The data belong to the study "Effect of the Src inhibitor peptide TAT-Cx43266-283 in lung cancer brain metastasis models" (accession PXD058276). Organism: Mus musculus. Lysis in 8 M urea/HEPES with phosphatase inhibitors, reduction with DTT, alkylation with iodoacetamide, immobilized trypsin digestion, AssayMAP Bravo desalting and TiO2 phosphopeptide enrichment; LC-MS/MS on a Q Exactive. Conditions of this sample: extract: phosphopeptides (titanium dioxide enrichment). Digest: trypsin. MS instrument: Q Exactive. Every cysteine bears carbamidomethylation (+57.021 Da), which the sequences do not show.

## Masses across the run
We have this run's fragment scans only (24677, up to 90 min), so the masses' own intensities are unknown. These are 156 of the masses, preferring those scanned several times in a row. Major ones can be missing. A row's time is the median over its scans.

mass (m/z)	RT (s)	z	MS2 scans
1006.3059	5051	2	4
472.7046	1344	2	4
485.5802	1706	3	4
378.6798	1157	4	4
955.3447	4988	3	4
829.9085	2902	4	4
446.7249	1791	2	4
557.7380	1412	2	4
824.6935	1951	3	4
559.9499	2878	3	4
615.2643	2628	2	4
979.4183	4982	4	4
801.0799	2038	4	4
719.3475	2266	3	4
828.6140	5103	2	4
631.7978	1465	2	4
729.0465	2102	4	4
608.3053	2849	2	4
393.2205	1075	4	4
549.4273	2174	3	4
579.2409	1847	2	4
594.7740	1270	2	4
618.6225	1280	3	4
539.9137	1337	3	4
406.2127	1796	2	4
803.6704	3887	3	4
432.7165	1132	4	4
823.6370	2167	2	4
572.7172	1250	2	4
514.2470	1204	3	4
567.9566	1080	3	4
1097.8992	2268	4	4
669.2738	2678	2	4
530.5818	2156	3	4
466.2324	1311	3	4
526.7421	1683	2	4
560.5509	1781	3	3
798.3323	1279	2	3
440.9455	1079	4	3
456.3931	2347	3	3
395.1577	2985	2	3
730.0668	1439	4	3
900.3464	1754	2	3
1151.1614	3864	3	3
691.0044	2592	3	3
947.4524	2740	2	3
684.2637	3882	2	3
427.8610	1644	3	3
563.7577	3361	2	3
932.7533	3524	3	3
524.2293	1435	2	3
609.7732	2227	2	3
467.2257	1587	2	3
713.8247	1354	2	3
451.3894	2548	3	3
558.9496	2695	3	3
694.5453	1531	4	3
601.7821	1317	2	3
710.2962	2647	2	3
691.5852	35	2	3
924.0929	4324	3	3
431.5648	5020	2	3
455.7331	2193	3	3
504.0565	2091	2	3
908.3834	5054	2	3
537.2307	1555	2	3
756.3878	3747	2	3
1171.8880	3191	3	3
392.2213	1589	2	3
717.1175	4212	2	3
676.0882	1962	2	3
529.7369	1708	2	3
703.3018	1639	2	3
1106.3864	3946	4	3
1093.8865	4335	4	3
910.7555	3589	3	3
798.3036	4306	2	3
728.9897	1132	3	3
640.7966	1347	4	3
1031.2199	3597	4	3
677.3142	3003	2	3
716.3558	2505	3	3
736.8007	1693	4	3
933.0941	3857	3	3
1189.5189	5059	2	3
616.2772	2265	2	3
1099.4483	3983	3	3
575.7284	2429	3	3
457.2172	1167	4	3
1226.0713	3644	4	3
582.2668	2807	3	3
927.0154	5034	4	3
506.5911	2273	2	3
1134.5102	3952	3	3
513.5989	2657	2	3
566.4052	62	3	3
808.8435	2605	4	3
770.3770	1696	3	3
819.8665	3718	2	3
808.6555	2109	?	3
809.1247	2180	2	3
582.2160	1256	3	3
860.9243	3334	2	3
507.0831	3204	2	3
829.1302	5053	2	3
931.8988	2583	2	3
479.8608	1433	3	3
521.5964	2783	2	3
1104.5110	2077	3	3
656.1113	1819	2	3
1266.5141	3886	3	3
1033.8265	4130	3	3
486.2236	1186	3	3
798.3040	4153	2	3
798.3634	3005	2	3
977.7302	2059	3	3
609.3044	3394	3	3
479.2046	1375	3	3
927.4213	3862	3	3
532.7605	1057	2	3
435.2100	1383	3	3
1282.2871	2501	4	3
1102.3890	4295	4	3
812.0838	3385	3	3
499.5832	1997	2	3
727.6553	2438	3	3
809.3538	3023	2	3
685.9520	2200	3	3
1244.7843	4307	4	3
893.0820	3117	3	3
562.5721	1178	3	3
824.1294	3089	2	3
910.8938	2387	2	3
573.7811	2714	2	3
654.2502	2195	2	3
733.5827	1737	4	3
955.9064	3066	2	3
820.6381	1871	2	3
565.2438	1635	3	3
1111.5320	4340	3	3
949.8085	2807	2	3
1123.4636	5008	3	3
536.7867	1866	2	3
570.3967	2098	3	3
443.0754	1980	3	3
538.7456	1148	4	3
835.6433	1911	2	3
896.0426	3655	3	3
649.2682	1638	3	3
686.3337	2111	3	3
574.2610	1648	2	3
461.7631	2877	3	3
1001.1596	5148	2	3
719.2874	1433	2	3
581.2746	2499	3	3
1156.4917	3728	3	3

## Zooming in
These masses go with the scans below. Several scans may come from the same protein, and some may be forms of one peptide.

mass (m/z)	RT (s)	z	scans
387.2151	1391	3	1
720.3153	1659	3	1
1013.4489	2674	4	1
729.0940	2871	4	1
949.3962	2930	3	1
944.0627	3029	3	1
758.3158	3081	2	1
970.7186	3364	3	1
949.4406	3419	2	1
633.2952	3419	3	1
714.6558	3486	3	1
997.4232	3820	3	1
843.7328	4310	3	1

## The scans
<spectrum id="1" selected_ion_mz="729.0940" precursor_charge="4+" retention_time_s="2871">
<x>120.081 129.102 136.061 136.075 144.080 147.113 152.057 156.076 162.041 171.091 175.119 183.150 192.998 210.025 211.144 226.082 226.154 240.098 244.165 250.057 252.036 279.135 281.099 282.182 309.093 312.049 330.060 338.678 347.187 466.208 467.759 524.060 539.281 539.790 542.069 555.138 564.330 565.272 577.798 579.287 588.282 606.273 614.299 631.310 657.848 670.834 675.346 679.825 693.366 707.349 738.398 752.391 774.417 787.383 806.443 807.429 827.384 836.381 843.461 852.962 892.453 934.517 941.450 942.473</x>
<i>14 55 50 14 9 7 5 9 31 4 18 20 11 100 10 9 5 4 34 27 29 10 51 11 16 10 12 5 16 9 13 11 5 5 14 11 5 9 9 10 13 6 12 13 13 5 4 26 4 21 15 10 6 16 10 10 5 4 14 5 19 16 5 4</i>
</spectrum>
Peptide candidates:
  KVAAGHELQPLAIVDQRPS[+79.9663]S[+79.9663]RASS[+79.9663]R (long shot)
  KVAAGHELQPLAIVDQRPSS[+79.9663]RAS[+79.9663]S[+79.9663]R (long shot)
  KVAAGHELQPLAIVDQRPS[+79.9663]SRAS[+79.9663]S[+79.9663]R (long shot)
  KVAAGHELQPLAIVDQRPS[+79.9663]S[+79.9663]RAS[+79.9663]SR (long shot)
Same sequence; the site is what is uncertain.
Source protein: Gap junction alpha-1 protein (Gja1, P23242)
Peaks accounted for, assuming the first: y1 (175.119), b7²⁺ (347.187), b9 (934.517), b9²⁺ (467.759), b3-NH3 (282.182), b8 (806.443), b2-NH3 (211.144), b6 (564.330), b7-NH3²⁺ (338.678), y16-H3PO4²⁺ (941.450), b7-H2O (675.346), y14-H3PO4²⁺ (836.381), b7 (693.366)

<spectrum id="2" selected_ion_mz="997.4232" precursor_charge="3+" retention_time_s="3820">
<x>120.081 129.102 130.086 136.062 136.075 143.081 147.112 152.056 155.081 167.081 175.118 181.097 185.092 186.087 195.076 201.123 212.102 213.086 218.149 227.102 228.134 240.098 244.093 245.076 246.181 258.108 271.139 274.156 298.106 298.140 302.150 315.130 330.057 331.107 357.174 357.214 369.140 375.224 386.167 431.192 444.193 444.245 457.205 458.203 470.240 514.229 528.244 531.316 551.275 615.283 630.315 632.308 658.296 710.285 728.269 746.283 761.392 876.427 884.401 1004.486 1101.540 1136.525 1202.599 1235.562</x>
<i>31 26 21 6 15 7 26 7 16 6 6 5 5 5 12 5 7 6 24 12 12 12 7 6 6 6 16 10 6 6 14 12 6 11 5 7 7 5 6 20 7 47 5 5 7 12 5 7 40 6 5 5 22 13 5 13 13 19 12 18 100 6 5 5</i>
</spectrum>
Peptide candidates:
  MDSS[+79.9663]NTQGIENPGFETTPPFQGMPEAK (long shot)
  MDS[+79.9663]SNTQGIENPGFETTPPFQGMPEAK (long shot)
  MDSSNT[+79.9663]QGIENPGFETTPPFQGMPEAK (long shot)
  MDSSNTQGIENPGFET[+79.9663]TPPFQGMPEAK (long shot)
Same sequence; the site is what is uncertain.
Source protein: V-set immunoregulatory receptor (Vsir, A0A171EBK7)
Peaks accounted for, assuming the first: y10 (1101.540), y4 (444.245), y10²⁺ (551.275), Imm-F (120.081), y1-H2O (129.102), y1 (147.112), y2 (218.149), y1-NH3 (130.086), PGFE internal (431.192), y9 (1004.486), PG internal (155.081), PGF internal (302.150), b7-H3PO4 (746.283), PE internal (227.102), NP internal (212.102), EN internal (244.093), PPFQ internal (470.240), y6-NH3 (615.283), PEA internal (298.140), y2-NH3 (201.123), IEN internal (357.174), y6 (632.308), y11 (1202.599), QG internal (186.087)

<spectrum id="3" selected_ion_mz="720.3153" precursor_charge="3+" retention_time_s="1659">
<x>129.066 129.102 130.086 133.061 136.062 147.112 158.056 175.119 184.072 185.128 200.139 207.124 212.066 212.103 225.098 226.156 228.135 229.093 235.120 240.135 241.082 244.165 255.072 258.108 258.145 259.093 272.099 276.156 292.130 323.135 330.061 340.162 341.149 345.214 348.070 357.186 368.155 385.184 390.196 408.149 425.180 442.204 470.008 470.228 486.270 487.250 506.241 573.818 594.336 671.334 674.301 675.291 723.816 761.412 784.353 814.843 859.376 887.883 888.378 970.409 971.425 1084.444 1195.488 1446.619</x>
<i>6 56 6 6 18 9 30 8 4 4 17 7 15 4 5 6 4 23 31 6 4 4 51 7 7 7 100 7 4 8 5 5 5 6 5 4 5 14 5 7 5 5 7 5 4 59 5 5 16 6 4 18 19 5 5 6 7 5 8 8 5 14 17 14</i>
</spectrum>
Peptide candidates:
  [+43.0058]-NNLGAEAPHQNGECHPNEK (very likely)
Source protein: Heat shock protein 105 kDa (Hsph1, Q61699)
Peaks accounted for: b2 (272.099), y4 (487.250), y1-H2O (129.102), b2-NH3 (255.072), y4-H2O²⁺ (235.120), b1 (158.056), y12²⁺ (723.816), y11²⁺ (675.291), y10-NH3 (1195.488), NL-CO internal (200.139), b3 (385.184), y12 (1446.619), y9 (1084.444), y1 (147.112), PNE-H2O internal (323.135), y8 (970.409), y16²⁺+i (888.378), GAE internal (258.108), y2 (276.156), y2-H2O (258.145), y15²⁺ (859.376), GA internal (129.066), y1-NH3 (130.086), y14-H2O²⁺ (814.843), y16²⁺ (887.883), b3-NH3 (368.155), y6 (784.353), y3 (390.196), b4-NH3 (425.180), y4-NH3 (470.228), PNE internal (341.149), b4 (442.204), PN internal (212.103), a3 (357.186), NL internal (228.135)

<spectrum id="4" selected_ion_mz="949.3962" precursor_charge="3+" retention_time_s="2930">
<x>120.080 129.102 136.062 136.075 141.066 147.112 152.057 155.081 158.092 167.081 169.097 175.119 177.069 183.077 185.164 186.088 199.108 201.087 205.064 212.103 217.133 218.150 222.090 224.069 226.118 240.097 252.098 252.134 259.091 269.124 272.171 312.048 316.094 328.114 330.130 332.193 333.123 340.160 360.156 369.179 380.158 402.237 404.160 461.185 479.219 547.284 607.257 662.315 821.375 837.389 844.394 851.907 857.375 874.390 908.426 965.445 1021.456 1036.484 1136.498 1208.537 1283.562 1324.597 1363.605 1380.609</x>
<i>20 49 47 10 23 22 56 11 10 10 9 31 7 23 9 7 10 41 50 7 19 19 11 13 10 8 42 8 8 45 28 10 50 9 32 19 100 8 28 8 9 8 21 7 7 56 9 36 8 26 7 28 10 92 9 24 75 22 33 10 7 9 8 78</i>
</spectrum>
Peptide candidates:
  M[+15.9949]GQAGSTISNS[+79.9663]HAQPFDFPDDSQNAK (long shot)
  M[+15.9949]GQAGSTIS[+79.9663]NSHAQPFDFPDDSQNAK (long shot)
  M[+15.9949]GQAGS[+79.9663]TISNSHAQPFDFPDDSQNAK (long shot)
  M[+15.9949]GQAGST[+79.9663]ISNSHAQPFDFPDDSQNAK (long shot)
Same sequence; the site is what is uncertain.
Source protein: Gap junction alpha-1 protein (Gja1, P23242)
Peaks accounted for, assuming the first: b3 (333.123), y8 (874.390), y12 (1380.609), y9 (1021.456), y5 (547.284), b2 (205.064), b3-NH3 (316.094), y1-H2O (129.102), b3-CH4SO (269.124), y6 (662.315), PFD internal (360.156), b2-CH4SO (141.066), y1 (147.112), b4 (404.160), Imm-F (120.080), y3 (332.193), y2 (218.150), GQ-CO internal (158.092), QP internal (226.118), y23-H3PO4²⁺ (1208.537), PDD internal (328.114), b4-CH4SO (340.160), a2 (177.069), y11 (1283.562), GQ internal (186.088), b5 (461.185)

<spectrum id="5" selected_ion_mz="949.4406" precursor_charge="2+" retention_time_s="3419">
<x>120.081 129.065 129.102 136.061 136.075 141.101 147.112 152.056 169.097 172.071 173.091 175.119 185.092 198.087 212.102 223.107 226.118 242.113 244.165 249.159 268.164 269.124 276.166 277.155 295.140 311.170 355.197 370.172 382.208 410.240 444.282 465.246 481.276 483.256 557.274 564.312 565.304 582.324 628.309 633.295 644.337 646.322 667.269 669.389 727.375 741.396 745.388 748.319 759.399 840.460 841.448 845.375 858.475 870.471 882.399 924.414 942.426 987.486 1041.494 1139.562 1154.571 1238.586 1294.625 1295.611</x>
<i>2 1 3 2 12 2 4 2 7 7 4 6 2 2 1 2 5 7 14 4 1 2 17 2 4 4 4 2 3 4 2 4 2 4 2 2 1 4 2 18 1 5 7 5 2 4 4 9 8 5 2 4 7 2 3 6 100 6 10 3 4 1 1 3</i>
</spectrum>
Peptide candidates:
  YLTAS[+79.9663]QLVPPDNQDTR (likely)
  YLT[+79.9663]ASQLVPPDNQDTR (long shot)
Same sequence; the site is what is uncertain.
Source protein: Phosphatidylinositol 4-kinase alpha (Pi4ka, E9Q3L2)
Peaks accounted for, assuming the first: y8 (942.426), y5 (633.295), y2 (276.166), Imm-Y (136.075), y9 (1041.494), y6 (748.319), b7-H3PO4 (759.399), b8-H3PO4 (858.475), PPDNQD internal (667.269), y1 (175.119), y8-H2O (924.414), b6-H3PO4 (646.322), TA internal (173.091), a2 (249.159), y10 (1154.571), y7 (845.375), b2 (277.155)

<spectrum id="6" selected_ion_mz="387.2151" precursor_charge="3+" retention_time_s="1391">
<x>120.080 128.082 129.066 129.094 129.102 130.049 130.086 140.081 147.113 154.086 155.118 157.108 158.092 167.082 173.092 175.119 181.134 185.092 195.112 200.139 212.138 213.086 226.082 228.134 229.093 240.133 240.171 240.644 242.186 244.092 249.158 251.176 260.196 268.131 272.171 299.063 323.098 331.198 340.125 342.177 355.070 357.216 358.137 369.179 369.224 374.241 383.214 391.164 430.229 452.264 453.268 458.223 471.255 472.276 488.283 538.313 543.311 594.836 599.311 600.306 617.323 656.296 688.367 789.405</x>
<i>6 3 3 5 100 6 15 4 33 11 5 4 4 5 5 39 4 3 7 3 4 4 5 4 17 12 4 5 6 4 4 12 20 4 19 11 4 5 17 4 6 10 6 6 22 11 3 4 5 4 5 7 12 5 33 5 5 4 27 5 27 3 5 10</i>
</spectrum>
Peptide candidates:
  LKETAENNLK (near certain)
Source protein: Heat shock protein 105 kDa (Hsph1, Q61699)
Peaks accounted for: y1-H2O (129.102), y4 (488.283), y1 (147.113), y5-H2O (599.311), y5 (617.323), y2 (260.196), ENN-H2O internal (340.125), y1-NH3 (130.086), y4-NH3 (471.255), y3 (374.241), y7 (789.405), y3-NH3 (357.216), ENN internal (358.137), b2 (242.186), y5-NH3 (600.306), y6 (688.367), b4 (472.276), KETA internal (430.229), b5 (543.311), NNL internal (342.177)

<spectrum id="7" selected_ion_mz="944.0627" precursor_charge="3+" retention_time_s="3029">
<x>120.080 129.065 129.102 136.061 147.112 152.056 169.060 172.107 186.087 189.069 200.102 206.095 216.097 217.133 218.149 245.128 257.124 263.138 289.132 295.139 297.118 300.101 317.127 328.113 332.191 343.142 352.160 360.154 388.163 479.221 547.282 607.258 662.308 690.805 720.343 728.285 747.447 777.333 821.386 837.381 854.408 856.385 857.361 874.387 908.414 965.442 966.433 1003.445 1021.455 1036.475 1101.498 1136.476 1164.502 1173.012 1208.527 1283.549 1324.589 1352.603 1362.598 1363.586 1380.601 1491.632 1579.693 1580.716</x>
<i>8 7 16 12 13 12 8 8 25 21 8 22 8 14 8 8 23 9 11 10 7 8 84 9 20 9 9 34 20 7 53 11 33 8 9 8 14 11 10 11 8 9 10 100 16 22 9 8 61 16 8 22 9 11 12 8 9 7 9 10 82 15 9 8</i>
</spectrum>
Peptide candidates:
  MGQAGSTIS[+79.9663]NSHAQPFDFPDDSQNAK (long shot)
  MGQAGS[+79.9663]TISNSHAQPFDFPDDSQNAK (long shot)
  MGQAGSTISNS[+79.9663]HAQPFDFPDDSQNAK (long shot)
  MGQAGST[+79.9663]ISNSHAQPFDFPDDSQNAK (long shot)
Same sequence; the site is what is uncertain.
Source protein: Gap junction alpha-1 protein (Gja1, P23242)
Peaks accounted for, assuming the first: y8 (874.387), b3 (317.127), y12 (1380.601), y9 (1021.455), y5 (547.282), PFD internal (360.154), y6 (662.308), GQ internal (186.087), GQA internal (257.124), y10 (1136.476), b2 (189.069), b4 (388.163), y3 (332.191), y1-H2O (129.102), y13-NH3 (1491.632), PF-CO internal (217.133), y1 (147.112), y22-H3PO4²⁺ (1173.012), a3 (289.132), y7 (777.333), y12-NH3 (1363.586), y8-NH3 (857.361), y14 (1579.693), y12-H2O (1362.598), PDD internal (328.113), y11 (1283.549), y9-H2O (1003.445), Imm-F (120.080), b3-NH3 (300.101), PF internal (245.128), QA-CO internal (172.107), y12²⁺ (690.805), SQ internal (216.097), QA internal (200.102), y2 (218.149), b14-H3PO4 (1352.603), AG internal (129.065)

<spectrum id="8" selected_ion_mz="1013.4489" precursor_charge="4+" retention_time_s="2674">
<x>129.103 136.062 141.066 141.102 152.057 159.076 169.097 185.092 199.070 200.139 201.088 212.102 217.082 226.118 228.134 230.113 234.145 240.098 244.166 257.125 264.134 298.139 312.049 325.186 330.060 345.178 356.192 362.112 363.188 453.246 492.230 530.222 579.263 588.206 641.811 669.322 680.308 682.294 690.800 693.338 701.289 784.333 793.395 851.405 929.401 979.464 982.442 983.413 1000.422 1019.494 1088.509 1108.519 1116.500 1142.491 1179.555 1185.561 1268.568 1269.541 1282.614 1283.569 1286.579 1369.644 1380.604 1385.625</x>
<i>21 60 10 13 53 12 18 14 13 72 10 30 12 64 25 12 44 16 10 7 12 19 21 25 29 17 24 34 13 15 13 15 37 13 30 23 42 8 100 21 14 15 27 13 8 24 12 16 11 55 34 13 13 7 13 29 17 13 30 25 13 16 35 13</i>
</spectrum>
Peptide candidates:
  NIQQDNSEAGTQPQVQTDGQQTSQSPPS[+79.9663]PELTSEESK (very likely)
Source protein: Heat shock protein 105 kDa (Hsph1, Q61699)
Peaks accounted for: y12²⁺ (690.800), a2 (200.139), QP internal (226.118), y9 (1019.494), y2 (234.145), y6 (680.308), y5 (579.263), y12 (1380.604), y10-H3PO4 (1088.509), PPS[+79.9663] internal (362.112), y12-H3PO4²⁺ (641.811), y12-H3PO4 (1282.614), TQ-H2O internal (212.102), y11-H3PO4 (1185.561), y7 (793.395), b2 (228.134), PQV internal (325.186), b3 (356.192), PQVQTD internal (669.322), y1-H2O (129.103), b12-H2O (1268.568), y3-H2O (345.178), b9-NH3 (983.413), y13-H3PO4 (1369.644), QPQV internal (453.246), SP internal (185.092), PPS[+79.9663]PEL internal (701.289), b12 (1286.579), SE-H2O internal (199.070), PPS[+79.9663]PE internal (588.206), y4 (492.230), y3 (363.188), b12-NH3 (1269.541), SE internal (217.082), TQ internal (230.113), GT internal (159.076), b9 (1000.422), GT-H2O internal (141.066), EA internal (201.088), b8 (929.401), y12-NH3²⁺ (682.294), QQ internal (257.125)

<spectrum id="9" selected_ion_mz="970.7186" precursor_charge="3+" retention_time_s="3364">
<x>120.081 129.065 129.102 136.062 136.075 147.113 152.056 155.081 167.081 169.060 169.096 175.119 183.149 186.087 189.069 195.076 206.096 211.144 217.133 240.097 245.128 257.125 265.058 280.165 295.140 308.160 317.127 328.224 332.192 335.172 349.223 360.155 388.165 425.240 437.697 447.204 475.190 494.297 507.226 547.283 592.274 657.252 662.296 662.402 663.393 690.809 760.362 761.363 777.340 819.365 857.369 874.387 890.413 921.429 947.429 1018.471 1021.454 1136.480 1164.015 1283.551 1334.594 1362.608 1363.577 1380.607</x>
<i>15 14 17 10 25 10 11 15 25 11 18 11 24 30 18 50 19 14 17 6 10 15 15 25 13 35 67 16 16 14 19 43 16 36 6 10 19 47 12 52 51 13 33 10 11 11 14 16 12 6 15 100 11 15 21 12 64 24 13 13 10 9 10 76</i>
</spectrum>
Peptide candidates:
  MGQAGS[+79.9663]TIS[+79.9663]NSHAQPFDFPDDSQNAK (long shot)
  MGQAGS[+79.9663]TISNS[+79.9663]HAQPFDFPDDSQNAK (long shot)
  MGQAGSTIS[+79.9663]NS[+79.9663]HAQPFDFPDDSQNAK (long shot)
  MGQAGST[+79.9663]IS[+79.9663]NSHAQPFDFPDDSQNAK (long shot)
Same sequence; the site is what is uncertain.
Source protein: Gap junction alpha-1 protein (Gja1, P23242), if the peptide is right
Peaks accounted for, assuming the first: y8 (874.387), y12 (1380.607), b3 (317.127), y9 (1021.454), y5 (547.283), PFD internal (360.155), y10 (1136.480), b2 (189.069), y1-H2O (129.102), y3 (332.192), b4 (388.165), y8-NH3 (857.369), Imm-F (120.081), GQA internal (257.125), y11 (1283.551), y7 (777.340), PFDF internal (507.226), y12²⁺ (690.809), y12-NH3 (1363.577), y1 (147.113), y8²⁺ (437.697)

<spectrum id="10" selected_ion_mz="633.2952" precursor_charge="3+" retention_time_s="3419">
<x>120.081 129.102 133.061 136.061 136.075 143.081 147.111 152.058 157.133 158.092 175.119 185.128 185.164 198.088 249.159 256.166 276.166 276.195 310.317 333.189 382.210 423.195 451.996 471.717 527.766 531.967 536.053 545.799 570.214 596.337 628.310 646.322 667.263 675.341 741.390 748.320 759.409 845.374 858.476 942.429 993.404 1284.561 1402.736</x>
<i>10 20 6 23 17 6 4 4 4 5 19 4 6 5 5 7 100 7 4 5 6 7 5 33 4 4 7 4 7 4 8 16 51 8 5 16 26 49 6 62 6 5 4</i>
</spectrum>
Peptide candidates:
  YLTAS[+79.9663]QLVPPDNQDTR (likely)
  YLT[+79.9663]ASQLVPPDNQDTR (long shot)
Same sequence; the site is what is uncertain.
Source protein: Phosphatidylinositol 4-kinase alpha (Pi4ka, E9Q3L2)
Peaks accounted for, assuming the first: y2 (276.166), y8 (942.429), PPDNQD internal (667.263), y7 (845.374), y8²⁺ (471.717), b7-H3PO4 (759.409), y1 (175.119), Imm-Y (136.075), b6-H3PO4 (646.322), y6 (748.320), y7²⁺ (423.195), PDNQD internal (570.214), b8-H3PO4 (858.476), y1-NH3 (158.092), a2 (249.159)

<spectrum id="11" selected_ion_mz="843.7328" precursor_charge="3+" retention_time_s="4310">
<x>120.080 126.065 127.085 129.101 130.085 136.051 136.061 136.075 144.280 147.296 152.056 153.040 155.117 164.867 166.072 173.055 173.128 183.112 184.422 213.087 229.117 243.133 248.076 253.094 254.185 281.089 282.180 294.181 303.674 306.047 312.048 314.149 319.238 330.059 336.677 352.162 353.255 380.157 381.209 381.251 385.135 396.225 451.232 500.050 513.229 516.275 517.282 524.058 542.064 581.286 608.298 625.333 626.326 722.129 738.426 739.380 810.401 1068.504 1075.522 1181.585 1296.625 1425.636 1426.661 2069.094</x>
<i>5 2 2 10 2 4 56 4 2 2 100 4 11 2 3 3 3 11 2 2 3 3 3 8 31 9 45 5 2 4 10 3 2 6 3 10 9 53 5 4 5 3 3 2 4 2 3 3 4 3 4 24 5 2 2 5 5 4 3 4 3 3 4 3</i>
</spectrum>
Peptide candidates:
  S[+79.9663]LVVPDGDKLEDLEEANPFSFK (near certain)
Source protein: Isoform 3 of Endosome-associated-trafficking regulator 1 (Entr1, A2AIW0-3)
Peaks accounted for: b3 (380.157), b3-H3PO4 (282.180), y5 (625.333), b2-H3PO4 (183.112), a3 (352.162), y1-H2O (129.101), b2 (281.089), a2 (253.094), y3 (381.209), y6 (739.380), y2 (294.181), Imm-F (120.080), PDGD internal (385.135), y7 (810.401), y10 (1181.585), b4-H3PO4 (381.251), y9 (1068.504), y5-NH3 (608.298), PDGDK internal (513.229), y11 (1296.625), y12 (1425.636), y19²⁺ (1075.522), y1-NH3 (130.085)

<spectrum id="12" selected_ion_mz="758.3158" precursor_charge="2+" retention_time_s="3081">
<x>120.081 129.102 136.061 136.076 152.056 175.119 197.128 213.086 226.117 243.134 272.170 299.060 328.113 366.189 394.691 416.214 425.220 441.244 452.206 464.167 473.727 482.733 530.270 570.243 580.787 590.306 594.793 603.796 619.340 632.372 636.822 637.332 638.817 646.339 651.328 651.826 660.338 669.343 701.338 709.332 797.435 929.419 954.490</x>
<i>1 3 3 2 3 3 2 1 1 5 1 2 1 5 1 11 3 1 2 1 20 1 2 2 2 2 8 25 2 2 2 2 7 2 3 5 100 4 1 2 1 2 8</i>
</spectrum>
Peptide candidates:
  AS[+79.9663]S[+79.9663]RPRPDDLEI (very likely)
Source protein: Gap junction alpha-1 protein (Gja1, P23242)
Peaks accounted for: y8 (954.490), y2-H2O (243.134), y10-H3PO4²⁺ (590.306), precursor-H3PO4²⁺ (709.332), b4-H3PO4 (464.167), y6 (701.338)

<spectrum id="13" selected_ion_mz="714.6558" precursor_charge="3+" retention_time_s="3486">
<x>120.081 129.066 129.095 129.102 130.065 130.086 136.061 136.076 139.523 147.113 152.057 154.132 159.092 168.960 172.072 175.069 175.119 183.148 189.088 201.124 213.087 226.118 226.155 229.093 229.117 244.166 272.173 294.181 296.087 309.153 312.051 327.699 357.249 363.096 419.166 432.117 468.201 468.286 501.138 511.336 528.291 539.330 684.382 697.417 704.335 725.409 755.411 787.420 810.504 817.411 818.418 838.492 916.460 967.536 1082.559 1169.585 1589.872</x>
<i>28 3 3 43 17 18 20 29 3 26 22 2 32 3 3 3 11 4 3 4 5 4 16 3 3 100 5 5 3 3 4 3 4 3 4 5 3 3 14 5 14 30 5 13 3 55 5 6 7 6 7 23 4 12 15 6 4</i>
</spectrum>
Peptide candidates:
  RPTLAWLEDSSS[+79.9663]CSDIPK (long shot)
  RPTLAWLEDSSSCS[+79.9663]DIPK (long shot)
  RPTLAWLEDSS[+79.9663]SCSDIPK (long shot)
Same sequence; the site is what is uncertain.
Source protein: Dual E2 ubiquitin-conjugating enzyme/E3 ubiquitin-protein ligase BIRC6 (Birc6, O88738)
Peaks accounted for, assuming the first: y2 (244.166), b6 (725.409), y1-H2O (129.102), Imm-W (159.092), b5 (539.330), y1 (147.113), b7 (838.492), y1-NH3 (130.086), y2-H2O (226.155), b9 (1082.559), a6 (697.417), b8 (967.536), b10 (1169.585), a5 (511.336), y3 (357.249), DI-CO internal (201.124), CSD internal (363.096), SS internal (175.069), DI internal (229.117)

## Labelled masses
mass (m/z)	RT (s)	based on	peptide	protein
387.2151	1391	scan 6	LKETAENNLK	Hsph1
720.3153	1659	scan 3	[+43.0058]-NNLGAEAPHQNGECHPNEK	Hsph1
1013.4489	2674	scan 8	NIQQDNSEAGTQPQVQTDGQQTSQSPPS[+79.9663]PELTSEESK	Hsph1
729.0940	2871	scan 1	KVAAGHELQPLAIVDQRPS[+79.9663]S[+79.9663]RASS[+79.9663]R (site uncertain)	Gja1
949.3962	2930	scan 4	M[+15.9949]GQAGSTISNS[+79.9663]HAQPFDFPDDSQNAK (site uncertain)	Gja1
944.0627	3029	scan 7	MGQAGSTIS[+79.9663]NSHAQPFDFPDDSQNAK (site uncertain)	Gja1
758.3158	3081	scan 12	AS[+79.9663]S[+79.9663]RPRPDDLEI	Gja1
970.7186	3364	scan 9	MGQAGS[+79.9663]TIS[+79.9663]NSHAQPFDFPDDSQNAK (only a guess)	Gja1, if the peptide is right
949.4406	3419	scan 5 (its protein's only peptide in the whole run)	YLTAS[+79.9663]QLVPPDNQDTR (site uncertain)	Pi4ka (rests on one peptide)
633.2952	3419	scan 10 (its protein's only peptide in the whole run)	YLTAS[+79.9663]QLVPPDNQDTR (site uncertain)	Pi4ka (rests on one peptide)
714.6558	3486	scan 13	RPTLAWLEDSSS[+79.9663]CSDIPK (site uncertain)	Birc6
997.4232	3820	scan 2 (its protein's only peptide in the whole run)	MDSS[+79.9663]NTQGIENPGFETTPPFQGMPEAK (site uncertain)	Vsir (rests on one peptide)
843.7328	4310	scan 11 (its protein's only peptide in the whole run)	S[+79.9663]LVVPDGDKLEDLEEANPFSFK	Entr1 (rests on one peptide)

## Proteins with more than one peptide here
- Scans 1, 4, 7 and 12: 3 peptides of Gap junction alpha-1 protein (Gja1, P23242). These scans cover residues 320-382 of its 382 residues. Scan 9 may belong here too.
- Scans 3, 6 and 8: 3 peptides of Heat shock protein 105 kDa (Hsph1, Q61699). These scans cover residues 125-134, 531-567 and 832-850 of its 858 residues.